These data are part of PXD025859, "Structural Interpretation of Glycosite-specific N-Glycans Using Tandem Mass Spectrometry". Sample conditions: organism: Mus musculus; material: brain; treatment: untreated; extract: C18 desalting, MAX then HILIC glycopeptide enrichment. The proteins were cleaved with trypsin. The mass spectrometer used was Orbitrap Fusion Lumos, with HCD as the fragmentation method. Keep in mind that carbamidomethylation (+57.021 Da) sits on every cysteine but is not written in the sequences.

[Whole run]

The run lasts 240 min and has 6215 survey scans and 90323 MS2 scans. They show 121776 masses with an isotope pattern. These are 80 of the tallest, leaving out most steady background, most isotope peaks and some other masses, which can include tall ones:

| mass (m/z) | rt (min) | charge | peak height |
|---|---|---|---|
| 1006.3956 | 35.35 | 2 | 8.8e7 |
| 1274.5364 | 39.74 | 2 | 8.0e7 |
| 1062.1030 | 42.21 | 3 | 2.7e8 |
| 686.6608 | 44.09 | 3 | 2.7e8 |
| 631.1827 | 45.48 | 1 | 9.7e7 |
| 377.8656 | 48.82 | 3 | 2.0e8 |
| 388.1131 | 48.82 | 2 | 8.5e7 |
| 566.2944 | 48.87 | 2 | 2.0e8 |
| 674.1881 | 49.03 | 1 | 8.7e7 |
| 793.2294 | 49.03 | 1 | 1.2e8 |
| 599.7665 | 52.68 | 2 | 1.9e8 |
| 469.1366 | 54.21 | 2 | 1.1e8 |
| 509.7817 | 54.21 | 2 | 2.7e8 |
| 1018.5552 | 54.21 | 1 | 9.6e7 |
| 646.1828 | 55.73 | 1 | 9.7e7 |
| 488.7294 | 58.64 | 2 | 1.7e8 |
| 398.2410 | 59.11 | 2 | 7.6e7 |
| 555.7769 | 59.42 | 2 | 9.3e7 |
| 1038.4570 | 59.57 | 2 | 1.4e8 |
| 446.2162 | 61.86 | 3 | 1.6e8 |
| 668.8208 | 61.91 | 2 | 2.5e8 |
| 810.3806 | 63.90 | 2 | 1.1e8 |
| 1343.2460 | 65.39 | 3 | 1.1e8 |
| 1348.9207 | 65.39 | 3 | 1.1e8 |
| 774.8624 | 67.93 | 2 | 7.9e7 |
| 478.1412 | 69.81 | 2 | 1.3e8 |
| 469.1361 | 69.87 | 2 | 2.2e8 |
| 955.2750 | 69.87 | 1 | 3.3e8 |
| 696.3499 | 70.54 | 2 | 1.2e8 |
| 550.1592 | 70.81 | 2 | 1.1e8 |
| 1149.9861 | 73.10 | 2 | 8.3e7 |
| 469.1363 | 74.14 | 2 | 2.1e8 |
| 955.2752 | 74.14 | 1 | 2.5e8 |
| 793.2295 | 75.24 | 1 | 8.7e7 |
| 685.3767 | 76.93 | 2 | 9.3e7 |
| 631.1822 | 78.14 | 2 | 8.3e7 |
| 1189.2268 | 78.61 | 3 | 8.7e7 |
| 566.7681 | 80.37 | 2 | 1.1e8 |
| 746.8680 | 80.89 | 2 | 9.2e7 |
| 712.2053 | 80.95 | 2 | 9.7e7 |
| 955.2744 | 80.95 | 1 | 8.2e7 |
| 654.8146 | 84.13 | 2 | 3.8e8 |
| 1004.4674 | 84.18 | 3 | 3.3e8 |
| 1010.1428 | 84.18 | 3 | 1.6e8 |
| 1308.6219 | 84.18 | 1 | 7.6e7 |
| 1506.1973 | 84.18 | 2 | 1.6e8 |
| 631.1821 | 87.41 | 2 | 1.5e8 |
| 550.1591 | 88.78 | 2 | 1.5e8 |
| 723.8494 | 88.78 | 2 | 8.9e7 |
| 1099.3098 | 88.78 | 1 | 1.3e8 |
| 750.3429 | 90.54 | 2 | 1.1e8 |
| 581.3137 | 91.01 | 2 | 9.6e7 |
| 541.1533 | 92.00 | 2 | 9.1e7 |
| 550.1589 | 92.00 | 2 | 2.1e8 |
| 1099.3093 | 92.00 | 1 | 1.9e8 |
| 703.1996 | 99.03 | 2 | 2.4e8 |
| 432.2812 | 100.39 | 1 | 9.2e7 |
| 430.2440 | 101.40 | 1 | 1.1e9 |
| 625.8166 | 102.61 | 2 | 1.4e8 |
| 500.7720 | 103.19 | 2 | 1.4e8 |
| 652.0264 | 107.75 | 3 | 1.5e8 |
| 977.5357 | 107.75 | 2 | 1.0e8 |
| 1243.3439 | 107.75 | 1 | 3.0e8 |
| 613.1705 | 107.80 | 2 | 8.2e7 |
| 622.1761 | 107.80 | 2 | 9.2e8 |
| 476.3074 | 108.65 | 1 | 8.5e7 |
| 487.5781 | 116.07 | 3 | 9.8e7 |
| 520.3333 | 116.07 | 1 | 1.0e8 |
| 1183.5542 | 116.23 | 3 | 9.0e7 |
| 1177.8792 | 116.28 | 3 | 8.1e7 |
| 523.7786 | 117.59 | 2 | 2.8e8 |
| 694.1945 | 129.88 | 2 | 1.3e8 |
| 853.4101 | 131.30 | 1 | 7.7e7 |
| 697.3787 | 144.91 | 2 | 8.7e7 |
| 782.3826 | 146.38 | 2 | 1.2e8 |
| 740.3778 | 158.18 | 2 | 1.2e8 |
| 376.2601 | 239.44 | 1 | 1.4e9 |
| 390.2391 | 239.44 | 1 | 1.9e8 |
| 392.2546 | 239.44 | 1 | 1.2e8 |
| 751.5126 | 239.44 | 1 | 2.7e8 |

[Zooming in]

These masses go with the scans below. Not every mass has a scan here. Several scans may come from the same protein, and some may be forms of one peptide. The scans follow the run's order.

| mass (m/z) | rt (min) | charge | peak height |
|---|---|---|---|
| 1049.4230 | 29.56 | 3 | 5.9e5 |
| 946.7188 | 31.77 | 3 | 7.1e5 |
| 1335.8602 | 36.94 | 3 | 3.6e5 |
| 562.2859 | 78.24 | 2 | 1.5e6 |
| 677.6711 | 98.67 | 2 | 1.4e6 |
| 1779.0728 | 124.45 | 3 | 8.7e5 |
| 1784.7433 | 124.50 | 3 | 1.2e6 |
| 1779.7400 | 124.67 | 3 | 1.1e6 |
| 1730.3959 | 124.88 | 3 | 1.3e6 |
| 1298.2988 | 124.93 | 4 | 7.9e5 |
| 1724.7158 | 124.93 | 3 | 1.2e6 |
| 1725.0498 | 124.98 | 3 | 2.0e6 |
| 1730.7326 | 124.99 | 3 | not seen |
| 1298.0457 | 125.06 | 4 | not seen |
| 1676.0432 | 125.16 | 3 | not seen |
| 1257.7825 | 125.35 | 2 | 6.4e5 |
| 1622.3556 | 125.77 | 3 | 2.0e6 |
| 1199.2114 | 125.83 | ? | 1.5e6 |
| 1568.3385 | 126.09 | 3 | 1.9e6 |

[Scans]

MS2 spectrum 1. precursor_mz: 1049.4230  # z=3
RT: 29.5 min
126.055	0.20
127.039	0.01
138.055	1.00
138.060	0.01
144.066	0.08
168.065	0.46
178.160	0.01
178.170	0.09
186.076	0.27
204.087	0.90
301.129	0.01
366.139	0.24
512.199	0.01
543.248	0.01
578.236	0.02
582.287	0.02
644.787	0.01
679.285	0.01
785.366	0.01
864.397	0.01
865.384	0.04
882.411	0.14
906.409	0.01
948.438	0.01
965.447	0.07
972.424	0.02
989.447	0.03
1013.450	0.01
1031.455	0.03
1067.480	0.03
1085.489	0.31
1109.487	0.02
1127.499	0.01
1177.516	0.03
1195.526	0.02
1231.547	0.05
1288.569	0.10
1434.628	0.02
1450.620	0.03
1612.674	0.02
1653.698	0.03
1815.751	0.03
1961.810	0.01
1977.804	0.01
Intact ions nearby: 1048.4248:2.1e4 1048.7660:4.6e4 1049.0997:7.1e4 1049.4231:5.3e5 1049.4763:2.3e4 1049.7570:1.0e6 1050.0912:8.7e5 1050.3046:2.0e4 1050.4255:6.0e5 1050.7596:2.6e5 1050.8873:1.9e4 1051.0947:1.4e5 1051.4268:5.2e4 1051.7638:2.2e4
First choice: HYNYTGK carrying about 2264 Da of N-glycan of unsettled composition - 0.90
From: Sphingosine 1-phosphate receptor 1 (S1pr1, O08530) (or a close relative)
Explained peaks:
  138.055 HexNAc fragment
  204.087 HexNAc
  168.065 HexNAc-2H2O
  1085.489 Y1
  186.076 HexNAc-H2O
  366.139 HexHexNAc
  882.411 Y0
  1288.569 Y2
  144.066 HexNAc fragment
  1231.547 Y1+Fuc
  1450.620 Y3
  1434.628 Y2+Fuc
  1612.674 Y4
  582.287 y5
  578.236 b4
  543.248 Y1 2+
  679.285 b5
  301.129 b2
  512.199 HexHexNAcFuc
  644.787 Y2 2+

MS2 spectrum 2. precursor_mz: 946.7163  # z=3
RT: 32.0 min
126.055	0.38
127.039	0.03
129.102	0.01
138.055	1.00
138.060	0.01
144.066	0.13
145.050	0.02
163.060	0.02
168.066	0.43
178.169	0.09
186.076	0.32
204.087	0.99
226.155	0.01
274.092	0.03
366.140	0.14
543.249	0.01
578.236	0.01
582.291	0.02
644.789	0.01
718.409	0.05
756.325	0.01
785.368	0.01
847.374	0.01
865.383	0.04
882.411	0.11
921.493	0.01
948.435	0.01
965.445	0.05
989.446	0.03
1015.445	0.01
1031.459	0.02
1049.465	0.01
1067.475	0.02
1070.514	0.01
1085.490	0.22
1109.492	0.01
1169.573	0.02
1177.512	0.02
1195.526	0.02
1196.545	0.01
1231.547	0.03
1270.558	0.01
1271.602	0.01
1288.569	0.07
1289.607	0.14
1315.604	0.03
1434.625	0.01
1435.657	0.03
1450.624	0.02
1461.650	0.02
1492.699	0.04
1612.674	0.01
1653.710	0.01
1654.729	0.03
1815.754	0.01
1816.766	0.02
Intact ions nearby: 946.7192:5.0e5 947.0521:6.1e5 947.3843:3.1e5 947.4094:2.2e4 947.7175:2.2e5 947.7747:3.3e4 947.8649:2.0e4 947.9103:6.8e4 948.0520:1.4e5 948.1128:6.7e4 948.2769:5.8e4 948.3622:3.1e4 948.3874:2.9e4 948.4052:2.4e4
First choice: HYNYTGK carrying about 1956 Da of N-glycan of unsettled composition - 0.90
From: Sphingosine 1-phosphate receptor 1 (S1pr1, O08530) (or a close relative)
Explained peaks:
  138.055 HexNAc fragment
  204.087 HexNAc
  168.066 HexNAc-2H2O
  186.076 HexNAc-H2O
  1085.490 Y1
  366.140 HexHexNAc
  144.066 HexNAc fragment
  882.411 Y0
  1288.569 Y2
  1231.547 Y1+Fuc
  1450.624 Y3
  582.291 y5
  1612.674 Y4
  578.236 b4
  543.249 Y1 2+
  1434.625 Y2+Fuc
  644.789 Y2 2+
  129.102 y1-H2O

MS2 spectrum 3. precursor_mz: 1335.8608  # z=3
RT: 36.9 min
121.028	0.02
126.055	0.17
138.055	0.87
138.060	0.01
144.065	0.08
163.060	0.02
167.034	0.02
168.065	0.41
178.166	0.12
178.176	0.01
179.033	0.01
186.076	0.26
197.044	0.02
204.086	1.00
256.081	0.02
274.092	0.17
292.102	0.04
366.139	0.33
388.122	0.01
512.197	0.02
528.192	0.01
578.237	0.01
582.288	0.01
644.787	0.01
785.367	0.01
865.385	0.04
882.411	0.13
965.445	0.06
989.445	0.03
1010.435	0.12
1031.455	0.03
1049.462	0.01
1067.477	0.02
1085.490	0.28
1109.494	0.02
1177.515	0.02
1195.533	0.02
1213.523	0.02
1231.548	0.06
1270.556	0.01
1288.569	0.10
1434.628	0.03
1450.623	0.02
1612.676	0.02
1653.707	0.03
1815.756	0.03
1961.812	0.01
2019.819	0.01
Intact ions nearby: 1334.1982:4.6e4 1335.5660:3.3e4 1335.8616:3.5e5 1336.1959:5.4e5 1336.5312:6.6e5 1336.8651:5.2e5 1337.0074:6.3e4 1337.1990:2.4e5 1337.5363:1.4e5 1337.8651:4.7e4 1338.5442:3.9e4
First choice: HYNYTGK, glycosylated (about 3123 Da of glycan, composition uncertain) - 0.90
From: Sphingosine 1-phosphate receptor 1 (S1pr1, O08530) (or a close relative)
Explained peaks:
  204.086 HexNAc
  138.055 HexNAc fragment
  168.065 HexNAc-2H2O
  366.139 HexHexNAc
  1085.490 Y1
  186.076 HexNAc-H2O
  274.092 NeuAc-H2O
  882.411 Y0
  1288.569 Y2
  144.065 HexNAc fragment
  1231.548 Y1+Fuc
  292.102 NeuAc
  1434.628 Y2+Fuc
  1450.623 Y3
  512.197 HexHexNAcFuc
  1612.676 Y4
  582.288 y5
  528.192 Hex2HexNAc
  644.787 Y2 2+
  578.237 b4

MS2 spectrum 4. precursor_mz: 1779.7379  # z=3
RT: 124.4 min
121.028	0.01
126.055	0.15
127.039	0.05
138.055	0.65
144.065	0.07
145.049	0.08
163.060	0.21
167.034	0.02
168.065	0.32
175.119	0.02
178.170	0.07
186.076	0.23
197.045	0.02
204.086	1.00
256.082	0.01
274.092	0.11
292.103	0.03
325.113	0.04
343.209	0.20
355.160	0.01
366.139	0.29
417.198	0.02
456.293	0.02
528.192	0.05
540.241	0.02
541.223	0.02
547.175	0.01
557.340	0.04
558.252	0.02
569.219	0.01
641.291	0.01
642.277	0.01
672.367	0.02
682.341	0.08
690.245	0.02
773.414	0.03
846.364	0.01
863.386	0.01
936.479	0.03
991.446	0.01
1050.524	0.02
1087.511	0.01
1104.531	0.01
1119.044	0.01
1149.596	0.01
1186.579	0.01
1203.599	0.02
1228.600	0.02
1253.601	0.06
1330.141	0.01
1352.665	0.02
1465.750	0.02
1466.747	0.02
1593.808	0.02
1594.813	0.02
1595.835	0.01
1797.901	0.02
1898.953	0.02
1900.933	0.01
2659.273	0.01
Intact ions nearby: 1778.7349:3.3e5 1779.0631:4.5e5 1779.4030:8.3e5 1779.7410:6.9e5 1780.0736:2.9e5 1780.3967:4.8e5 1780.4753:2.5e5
First choice: ESGANVTGFQLVNYTDTIPAR plus an N-glycan near 3082 Da; its composition is open, taking the precursor as the M+2 isotope peak - 0.90
From: Glutamate receptor 1 (Gria1, P23818)
Explained peaks:
  204.086 HexNAc
  138.055 HexNAc fragment
  168.065 HexNAc-2H2O
  366.139 HexHexNAc
  186.076 HexNAc-H2O
  343.209 y3
  274.092 NeuAc-H2O
  144.065 HexNAc fragment
  528.192 Hex2HexNAc
  557.340 y5
  292.103 NeuAc
  936.479 y8
  773.414 y7
  175.119 y1
  672.367 y6
  456.293 y4
  558.252 b6
  1050.524 y9
  1594.813 y14
  1228.600 Y1 2+
  1203.599 b12
  541.223 b6-NH3
  540.241 b6-H2O
  1186.579 b12-NH3
  641.291 b7-H2O
  1087.511 b11-NH3
  846.364 b9-NH3
  642.277 b7-NH3
  1149.596 y10
  1330.141 Y2 2+
  991.446 b10
  1104.531 b11
  863.386 b9
  2659.273 Y2

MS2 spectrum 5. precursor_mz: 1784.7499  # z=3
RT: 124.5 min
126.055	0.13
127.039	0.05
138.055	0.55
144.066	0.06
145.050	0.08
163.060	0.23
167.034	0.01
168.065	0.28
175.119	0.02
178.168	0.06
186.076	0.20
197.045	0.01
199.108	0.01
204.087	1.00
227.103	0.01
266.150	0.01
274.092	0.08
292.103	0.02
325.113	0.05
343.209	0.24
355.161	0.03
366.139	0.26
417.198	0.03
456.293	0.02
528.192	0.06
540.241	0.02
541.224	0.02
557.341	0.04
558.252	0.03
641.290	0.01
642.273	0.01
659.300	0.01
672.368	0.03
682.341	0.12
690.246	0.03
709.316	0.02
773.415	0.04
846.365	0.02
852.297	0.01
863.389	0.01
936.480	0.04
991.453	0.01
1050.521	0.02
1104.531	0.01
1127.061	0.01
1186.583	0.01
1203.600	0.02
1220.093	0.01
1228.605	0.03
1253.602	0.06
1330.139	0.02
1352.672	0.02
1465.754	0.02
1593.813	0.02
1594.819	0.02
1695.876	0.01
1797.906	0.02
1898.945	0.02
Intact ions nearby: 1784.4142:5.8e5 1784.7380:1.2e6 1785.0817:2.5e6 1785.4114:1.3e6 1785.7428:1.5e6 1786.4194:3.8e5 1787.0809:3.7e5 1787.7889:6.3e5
First choice: none found

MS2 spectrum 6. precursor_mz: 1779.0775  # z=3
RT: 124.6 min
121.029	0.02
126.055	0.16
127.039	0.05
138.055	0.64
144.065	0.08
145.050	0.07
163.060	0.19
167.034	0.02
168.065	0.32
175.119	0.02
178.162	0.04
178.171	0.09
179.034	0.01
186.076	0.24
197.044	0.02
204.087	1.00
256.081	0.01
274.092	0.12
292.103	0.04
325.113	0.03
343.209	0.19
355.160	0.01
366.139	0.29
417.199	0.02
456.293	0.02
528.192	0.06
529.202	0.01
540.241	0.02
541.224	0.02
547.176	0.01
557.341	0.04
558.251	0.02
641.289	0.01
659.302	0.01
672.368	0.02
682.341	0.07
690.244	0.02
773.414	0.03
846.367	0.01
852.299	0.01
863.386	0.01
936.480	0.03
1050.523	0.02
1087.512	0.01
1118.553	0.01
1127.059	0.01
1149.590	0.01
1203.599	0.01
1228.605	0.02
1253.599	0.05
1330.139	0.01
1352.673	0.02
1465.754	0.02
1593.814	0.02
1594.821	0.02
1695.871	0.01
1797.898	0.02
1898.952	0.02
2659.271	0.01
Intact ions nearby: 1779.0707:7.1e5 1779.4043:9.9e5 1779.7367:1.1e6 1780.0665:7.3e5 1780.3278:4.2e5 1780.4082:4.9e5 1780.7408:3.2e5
First choice: ESGANVTGFQLVNYTDTIPAR, glycosylated (about 3082 Da of glycan, composition uncertain) - 0.90
From: Glutamate receptor 1 (Gria1, P23818)
Explained peaks:
  204.087 HexNAc
  138.055 HexNAc fragment
  168.065 HexNAc-2H2O
  366.139 HexHexNAc
  186.076 HexNAc-H2O
  343.209 y3
  274.092 NeuAc-H2O
  144.065 HexNAc fragment
  528.192 Hex2HexNAc
  292.103 NeuAc
  557.341 y5
  773.414 y7
  936.480 y8
  1228.605 Y1 2+
  1050.523 y9
  175.119 y1
  672.368 y6
  1594.821 y14
  540.241 b6-H2O
  456.293 y4
  558.251 b6
  541.224 b6-NH3
  1203.599 b12
  1330.139 Y2 2+
  846.367 b9-NH3
  641.289 b7-H2O
  1149.590 y10
  1087.512 b11-NH3
  1127.059 Y0 2+
  1695.871 y15
  863.386 b9
  659.302 b7
  2659.271 Y2

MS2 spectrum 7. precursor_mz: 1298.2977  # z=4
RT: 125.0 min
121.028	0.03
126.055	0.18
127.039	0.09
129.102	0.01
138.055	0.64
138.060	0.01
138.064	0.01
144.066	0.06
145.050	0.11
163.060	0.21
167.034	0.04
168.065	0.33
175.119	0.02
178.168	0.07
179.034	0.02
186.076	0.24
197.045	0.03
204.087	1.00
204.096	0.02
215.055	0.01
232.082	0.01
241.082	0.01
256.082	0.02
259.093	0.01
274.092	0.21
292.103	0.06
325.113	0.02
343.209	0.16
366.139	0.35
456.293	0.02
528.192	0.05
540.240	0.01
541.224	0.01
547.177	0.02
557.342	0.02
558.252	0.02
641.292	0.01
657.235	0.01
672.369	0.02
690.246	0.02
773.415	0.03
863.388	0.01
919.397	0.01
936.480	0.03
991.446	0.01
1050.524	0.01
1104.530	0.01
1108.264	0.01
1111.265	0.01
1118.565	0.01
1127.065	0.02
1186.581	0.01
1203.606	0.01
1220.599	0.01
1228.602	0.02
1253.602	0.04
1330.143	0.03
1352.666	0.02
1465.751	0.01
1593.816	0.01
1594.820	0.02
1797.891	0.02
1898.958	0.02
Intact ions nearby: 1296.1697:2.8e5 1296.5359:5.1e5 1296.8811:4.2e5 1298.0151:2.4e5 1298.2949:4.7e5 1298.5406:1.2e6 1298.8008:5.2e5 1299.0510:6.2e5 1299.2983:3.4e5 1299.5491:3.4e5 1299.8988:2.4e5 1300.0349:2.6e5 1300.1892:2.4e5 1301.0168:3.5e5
First choice: unassigned

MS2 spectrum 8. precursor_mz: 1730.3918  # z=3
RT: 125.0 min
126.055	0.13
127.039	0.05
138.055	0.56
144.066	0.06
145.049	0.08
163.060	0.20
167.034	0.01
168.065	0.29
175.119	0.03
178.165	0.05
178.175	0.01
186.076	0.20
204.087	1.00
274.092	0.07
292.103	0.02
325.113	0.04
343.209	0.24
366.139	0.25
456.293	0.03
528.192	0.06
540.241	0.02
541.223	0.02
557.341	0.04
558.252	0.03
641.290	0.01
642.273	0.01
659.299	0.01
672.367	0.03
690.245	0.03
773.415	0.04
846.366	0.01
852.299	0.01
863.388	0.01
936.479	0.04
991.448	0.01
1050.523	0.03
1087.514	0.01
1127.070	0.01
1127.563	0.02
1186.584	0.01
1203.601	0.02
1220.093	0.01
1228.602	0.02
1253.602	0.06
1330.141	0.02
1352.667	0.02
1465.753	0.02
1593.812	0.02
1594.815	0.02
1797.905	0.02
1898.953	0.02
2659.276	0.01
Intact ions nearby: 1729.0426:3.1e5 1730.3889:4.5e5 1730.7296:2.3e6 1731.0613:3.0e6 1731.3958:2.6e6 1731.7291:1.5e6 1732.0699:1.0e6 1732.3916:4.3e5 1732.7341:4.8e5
First choice: unknown

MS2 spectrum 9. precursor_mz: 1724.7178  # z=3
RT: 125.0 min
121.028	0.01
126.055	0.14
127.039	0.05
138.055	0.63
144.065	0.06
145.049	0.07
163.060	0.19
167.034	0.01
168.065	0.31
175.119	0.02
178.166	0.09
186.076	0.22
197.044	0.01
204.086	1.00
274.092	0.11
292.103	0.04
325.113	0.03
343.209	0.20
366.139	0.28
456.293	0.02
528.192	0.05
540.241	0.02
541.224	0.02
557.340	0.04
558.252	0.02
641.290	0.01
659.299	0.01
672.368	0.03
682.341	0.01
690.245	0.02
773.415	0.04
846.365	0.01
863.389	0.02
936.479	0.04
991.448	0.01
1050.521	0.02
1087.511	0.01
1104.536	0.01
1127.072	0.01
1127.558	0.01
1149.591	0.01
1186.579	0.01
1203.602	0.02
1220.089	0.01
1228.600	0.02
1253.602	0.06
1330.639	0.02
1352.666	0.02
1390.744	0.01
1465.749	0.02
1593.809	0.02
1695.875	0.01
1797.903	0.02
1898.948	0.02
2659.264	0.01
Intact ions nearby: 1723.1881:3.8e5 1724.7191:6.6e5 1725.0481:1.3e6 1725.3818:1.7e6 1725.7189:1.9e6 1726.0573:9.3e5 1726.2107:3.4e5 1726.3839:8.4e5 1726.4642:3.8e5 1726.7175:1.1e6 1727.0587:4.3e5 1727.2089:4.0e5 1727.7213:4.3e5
First choice: ESGANVTGFQLVNYTDTIPAR plus an N-glycan near 2919 Da; its composition is open - 0.90
From: Glutamate receptor 1 (Gria1, P23818)
Explained peaks:
  204.086 HexNAc
  138.055 HexNAc fragment
  168.065 HexNAc-2H2O
  366.139 HexHexNAc
  186.076 HexNAc-H2O
  343.209 y3
  274.092 NeuAc-H2O
  144.065 HexNAc fragment
  528.192 Hex2HexNAc
  773.415 y7
  936.479 y8
  292.103 NeuAc
  557.340 y5
  672.368 y6
  456.293 y4
  175.119 y1
  558.252 b6
  1203.602 b12
  1050.521 y9
  1228.600 Y1 2+
  540.241 b6-H2O
  541.224 b6-NH3
  863.389 b9
  2659.264 Y2
  1695.875 y15
  641.290 b7-H2O
  846.365 b9-NH3
  991.448 b10
  1186.579 b12-NH3
  1104.536 b11
  1149.591 y10
  1087.511 b11-NH3
  1390.744 y12
  659.299 b7

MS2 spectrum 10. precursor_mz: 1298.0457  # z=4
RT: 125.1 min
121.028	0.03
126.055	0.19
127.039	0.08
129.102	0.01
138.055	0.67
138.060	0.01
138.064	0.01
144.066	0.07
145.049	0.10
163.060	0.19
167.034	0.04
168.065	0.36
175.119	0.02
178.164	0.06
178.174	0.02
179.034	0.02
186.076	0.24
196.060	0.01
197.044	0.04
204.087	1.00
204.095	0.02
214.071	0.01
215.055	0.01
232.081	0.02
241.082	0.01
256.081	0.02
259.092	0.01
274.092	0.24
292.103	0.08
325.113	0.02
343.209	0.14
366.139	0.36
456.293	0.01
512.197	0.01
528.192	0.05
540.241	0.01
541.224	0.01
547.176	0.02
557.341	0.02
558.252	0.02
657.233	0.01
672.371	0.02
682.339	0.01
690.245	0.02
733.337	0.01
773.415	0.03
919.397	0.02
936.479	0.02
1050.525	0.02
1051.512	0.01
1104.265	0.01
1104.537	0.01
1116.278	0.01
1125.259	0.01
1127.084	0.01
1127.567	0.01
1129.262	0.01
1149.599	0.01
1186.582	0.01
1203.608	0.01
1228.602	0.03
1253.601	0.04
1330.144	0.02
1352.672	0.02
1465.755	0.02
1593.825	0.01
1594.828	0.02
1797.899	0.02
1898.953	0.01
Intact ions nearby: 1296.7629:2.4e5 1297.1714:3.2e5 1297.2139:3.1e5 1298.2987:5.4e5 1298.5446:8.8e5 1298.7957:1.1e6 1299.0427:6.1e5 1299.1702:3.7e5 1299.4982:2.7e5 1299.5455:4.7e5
First choice: ESGANVTGFQLVNYTDTIPAR plus an N-glycan near 2936 Da; its composition is open - 0.90
From: Glutamate receptor 1 (Gria1, P23818)
Explained peaks:
  204.087 HexNAc
  138.055 HexNAc fragment
  366.139 HexHexNAc
  168.065 HexNAc-2H2O
  186.076 HexNAc-H2O
  274.092 NeuAc-H2O
  343.209 y3
  292.103 NeuAc
  144.066 HexNAc fragment
  528.192 Hex2HexNAc
  1228.602 Y1 2+
  773.415 y7
  1330.144 Y2 2+
  936.479 y8
  557.341 y5
  558.252 b6
  175.119 y1
  672.371 y6
  1594.828 y14
  1050.525 y9
  540.241 b6-H2O
  456.293 y4
  657.233 HexHexNAcNeuAc
  512.197 HexHexNAcFuc
  1186.582 b12-NH3
  541.224 b6-NH3
  1203.608 b12
  1104.537 b11
  1149.599 y10

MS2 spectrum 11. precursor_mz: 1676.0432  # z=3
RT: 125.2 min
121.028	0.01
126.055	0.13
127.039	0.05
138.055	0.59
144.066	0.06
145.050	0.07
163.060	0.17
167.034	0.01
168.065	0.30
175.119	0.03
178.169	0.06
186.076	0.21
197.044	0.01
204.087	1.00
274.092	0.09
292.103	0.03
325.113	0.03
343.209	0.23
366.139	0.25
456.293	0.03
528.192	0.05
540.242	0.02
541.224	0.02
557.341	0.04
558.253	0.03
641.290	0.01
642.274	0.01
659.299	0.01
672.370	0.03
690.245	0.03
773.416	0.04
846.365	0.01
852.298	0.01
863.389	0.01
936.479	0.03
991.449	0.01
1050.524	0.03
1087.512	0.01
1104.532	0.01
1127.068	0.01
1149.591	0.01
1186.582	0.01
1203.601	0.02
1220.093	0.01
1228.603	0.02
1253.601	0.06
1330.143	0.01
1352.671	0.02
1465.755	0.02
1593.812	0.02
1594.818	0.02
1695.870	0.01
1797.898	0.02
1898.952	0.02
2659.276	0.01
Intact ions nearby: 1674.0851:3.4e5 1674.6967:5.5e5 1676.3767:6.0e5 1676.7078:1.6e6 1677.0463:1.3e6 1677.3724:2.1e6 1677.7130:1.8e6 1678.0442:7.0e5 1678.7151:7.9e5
First choice: ESGANVTGFQLVNYTDTIPAR, carrying an N-glycan of composition HexNAc6Hex6NeuAc2 (+2772.984 Da) at an undetermined site - 0.90
From: Glutamate receptor 1 (Gria1, P23818)
Explained peaks:
  204.087 HexNAc
  138.055 HexNAc fragment
  168.065 HexNAc-2H2O
  366.139 HexHexNAc
  343.209 y3
  186.076 HexNAc-H2O
  274.092 NeuAc-H2O
  144.066 HexNAc fragment
  528.192 Hex2HexNAc
  557.341 y5
  773.416 y7
  936.479 y8
  292.103 NeuAc
  456.293 y4
  672.370 y6
  558.253 b6
  1050.524 y9
  175.119 y1
  1594.818 y14
  1228.603 Y1 2+
  540.242 b6-H2O
  1203.601 b12
  541.224 b6-NH3
  1149.591 y10
  846.365 b9-NH3
  1330.143 Y2 2+
  991.449 b10
  1695.870 y15
  642.274 b7-NH3
  1186.582 b12-NH3
  641.290 b7-H2O
  863.389 b9
  2659.276 Y2
  1087.512 b11-NH3
  659.299 b7
  1104.532 b11
  1127.068 Y0 2+

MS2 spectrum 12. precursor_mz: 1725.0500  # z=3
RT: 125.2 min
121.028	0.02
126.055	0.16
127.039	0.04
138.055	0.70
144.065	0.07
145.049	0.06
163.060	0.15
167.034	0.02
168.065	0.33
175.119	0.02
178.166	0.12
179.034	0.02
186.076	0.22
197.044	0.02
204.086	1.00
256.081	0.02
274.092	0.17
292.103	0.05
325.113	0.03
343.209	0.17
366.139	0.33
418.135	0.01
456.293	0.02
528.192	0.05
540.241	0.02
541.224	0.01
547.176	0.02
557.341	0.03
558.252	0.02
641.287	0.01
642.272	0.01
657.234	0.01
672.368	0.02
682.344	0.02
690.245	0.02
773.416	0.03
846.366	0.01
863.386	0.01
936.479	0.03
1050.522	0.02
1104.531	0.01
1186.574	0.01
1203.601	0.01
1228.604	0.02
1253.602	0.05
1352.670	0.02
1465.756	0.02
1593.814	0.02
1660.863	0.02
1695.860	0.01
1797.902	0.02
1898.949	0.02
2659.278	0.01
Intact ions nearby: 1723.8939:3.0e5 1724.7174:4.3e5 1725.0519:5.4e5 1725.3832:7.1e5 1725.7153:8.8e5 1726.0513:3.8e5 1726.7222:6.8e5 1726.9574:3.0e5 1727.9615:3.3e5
First choice: ESGANVTGFQLVNYTDTIPAR with an N-glycan of about 2920 Da, composition not settled - 0.90
From: Glutamate receptor 1 (Gria1, P23818)
Explained peaks:
  204.086 HexNAc
  138.055 HexNAc fragment
  168.065 HexNAc-2H2O
  366.139 HexHexNAc
  186.076 HexNAc-H2O
  274.092 NeuAc-H2O
  343.209 y3
  144.065 HexNAc fragment
  292.103 NeuAc
  528.192 Hex2HexNAc
  773.416 y7
  557.341 y5
  936.479 y8
  672.368 y6
  558.252 b6
  1228.604 Y1 2+
  175.119 y1
  456.293 y4
  540.241 b6-H2O
  1050.522 y9
  1203.601 b12
  846.366 b9-NH3
  1104.531 b11
  1186.574 b12-NH3
  541.224 b6-NH3
  657.234 HexHexNAcNeuAc
  2659.278 Y2
  642.272 b7-NH3
  863.386 b9
  641.287 b7-H2O
  1695.860 y15

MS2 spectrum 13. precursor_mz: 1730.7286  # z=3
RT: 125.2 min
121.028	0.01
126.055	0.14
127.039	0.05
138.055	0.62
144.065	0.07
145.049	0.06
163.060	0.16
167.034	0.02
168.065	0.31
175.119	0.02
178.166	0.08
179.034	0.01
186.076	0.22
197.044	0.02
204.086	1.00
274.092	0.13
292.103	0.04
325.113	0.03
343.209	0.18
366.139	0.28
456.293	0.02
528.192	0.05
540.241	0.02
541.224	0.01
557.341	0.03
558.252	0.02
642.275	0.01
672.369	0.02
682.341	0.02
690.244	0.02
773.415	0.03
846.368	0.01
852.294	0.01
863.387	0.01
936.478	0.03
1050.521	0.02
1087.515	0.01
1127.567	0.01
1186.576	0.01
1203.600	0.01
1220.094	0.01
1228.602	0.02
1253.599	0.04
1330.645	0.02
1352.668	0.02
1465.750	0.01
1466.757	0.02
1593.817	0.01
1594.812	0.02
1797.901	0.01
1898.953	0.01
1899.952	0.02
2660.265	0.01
First choice: unassigned

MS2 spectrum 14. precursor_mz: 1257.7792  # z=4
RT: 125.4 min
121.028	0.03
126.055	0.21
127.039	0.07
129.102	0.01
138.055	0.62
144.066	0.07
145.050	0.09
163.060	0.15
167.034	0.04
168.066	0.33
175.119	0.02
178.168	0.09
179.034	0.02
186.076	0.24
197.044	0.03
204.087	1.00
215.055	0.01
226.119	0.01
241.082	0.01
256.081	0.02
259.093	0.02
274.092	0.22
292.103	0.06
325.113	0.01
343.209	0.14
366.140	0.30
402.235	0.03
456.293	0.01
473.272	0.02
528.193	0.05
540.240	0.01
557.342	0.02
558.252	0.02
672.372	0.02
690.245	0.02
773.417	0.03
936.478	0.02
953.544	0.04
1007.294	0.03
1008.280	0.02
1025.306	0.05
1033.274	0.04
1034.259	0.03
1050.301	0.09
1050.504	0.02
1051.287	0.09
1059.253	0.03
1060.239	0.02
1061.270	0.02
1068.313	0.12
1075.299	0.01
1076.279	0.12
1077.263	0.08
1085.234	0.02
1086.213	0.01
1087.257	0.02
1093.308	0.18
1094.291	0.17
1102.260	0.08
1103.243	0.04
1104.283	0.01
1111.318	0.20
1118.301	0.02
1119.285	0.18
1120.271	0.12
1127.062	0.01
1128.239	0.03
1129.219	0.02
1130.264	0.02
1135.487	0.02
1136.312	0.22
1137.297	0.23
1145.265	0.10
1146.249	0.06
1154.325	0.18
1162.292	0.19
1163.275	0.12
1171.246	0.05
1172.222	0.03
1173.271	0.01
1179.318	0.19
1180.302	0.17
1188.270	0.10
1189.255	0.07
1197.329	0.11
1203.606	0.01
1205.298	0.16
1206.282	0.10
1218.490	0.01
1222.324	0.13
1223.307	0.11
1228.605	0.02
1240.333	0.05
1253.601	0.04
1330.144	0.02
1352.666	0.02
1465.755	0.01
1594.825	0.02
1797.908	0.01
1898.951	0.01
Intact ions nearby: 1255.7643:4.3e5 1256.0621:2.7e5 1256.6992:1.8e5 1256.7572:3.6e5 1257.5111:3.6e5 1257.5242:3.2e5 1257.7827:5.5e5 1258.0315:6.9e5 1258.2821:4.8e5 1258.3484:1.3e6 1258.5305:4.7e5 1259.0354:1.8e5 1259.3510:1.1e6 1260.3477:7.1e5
First choice: no reliable match

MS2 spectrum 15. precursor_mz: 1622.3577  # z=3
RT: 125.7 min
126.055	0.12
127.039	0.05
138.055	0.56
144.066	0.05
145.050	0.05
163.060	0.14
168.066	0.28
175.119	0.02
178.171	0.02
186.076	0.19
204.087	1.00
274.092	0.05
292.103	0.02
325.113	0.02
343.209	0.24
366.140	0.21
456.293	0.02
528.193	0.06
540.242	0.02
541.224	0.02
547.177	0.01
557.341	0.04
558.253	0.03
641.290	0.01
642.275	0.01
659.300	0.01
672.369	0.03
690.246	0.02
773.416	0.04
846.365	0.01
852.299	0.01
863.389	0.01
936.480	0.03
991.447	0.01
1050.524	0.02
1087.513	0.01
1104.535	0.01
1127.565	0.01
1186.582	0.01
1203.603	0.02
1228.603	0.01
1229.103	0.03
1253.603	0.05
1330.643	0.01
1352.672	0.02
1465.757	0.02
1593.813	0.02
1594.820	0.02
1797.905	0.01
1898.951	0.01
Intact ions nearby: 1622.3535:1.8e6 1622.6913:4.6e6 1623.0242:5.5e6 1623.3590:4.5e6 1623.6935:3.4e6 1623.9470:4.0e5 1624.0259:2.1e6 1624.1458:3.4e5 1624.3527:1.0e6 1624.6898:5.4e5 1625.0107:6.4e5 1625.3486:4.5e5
First choice: none found

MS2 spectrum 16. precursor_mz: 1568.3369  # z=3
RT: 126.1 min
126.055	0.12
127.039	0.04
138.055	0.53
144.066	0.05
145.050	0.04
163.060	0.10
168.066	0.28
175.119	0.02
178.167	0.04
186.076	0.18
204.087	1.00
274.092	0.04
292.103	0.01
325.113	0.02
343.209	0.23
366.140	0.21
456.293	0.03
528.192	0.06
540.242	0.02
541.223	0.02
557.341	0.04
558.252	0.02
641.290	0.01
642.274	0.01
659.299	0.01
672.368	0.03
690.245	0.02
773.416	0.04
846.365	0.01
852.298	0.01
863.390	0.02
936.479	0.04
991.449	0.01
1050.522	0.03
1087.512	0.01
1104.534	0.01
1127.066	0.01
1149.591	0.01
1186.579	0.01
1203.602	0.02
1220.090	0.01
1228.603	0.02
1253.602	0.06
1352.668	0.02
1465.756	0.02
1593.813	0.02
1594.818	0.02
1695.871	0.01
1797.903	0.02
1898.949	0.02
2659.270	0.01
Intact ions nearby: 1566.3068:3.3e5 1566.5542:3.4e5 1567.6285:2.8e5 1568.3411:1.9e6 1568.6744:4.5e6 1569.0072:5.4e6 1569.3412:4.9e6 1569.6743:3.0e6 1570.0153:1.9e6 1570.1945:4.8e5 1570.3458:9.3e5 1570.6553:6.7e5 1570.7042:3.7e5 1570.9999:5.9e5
First choice: no peptide assigned

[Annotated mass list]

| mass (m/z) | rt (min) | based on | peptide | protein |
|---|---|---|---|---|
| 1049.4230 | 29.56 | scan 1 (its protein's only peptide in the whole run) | HYNYTGK with an N-glycan of about 2264 Da, composition not settled | S1pr1 (or a close relative) (rests on one peptide) |
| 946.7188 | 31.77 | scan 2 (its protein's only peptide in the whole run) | HYNYTGK plus an N-glycan near 1956 Da; its composition is open | S1pr1 (or a close relative) (rests on one peptide) |
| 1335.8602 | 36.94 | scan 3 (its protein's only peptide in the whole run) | HYNYTGK plus an N-glycan near 3123 Da; its composition is open | S1pr1 (or a close relative) (rests on one peptide) |
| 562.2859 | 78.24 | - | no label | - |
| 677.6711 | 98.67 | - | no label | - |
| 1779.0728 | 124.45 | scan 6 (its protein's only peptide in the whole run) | ESGANVTGFQLVNYTDTIPAR, glycosylated (about 3082 Da of glycan, composition uncertain) | Gria1 (rests on one peptide) |
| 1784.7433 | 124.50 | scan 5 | no label | - |
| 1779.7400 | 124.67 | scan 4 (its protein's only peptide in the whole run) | ESGANVTGFQLVNYTDTIPAR with an N-glycan of about 3082 Da, composition not settled, taking the precursor as the M+2 isotope peak | Gria1 (rests on one peptide) |
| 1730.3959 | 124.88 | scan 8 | no label | - |
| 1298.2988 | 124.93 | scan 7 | no label | - |
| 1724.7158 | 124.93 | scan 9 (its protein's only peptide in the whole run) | ESGANVTGFQLVNYTDTIPAR with an N-glycan of about 2919 Da, composition not settled | Gria1 (rests on one peptide) |
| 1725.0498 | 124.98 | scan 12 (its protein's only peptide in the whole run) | ESGANVTGFQLVNYTDTIPAR, glycosylated (about 2920 Da of glycan, composition uncertain) | Gria1 (rests on one peptide) |
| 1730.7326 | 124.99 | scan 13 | no label | - |
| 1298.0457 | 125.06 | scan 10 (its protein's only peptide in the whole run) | ESGANVTGFQLVNYTDTIPAR plus an N-glycan near 2936 Da; its composition is open | Gria1 (rests on one peptide) |
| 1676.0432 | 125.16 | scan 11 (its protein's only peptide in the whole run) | ESGANVTGFQLVNYTDTIPAR with an N-glycan of composition HexNAc6Hex6NeuAc2 (+2772.984 Da) (unlocalised) | Gria1 (rests on one peptide) |
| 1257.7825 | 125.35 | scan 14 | no label | - |
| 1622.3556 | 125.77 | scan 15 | no label | - |
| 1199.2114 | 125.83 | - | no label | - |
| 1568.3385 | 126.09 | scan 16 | no label | - |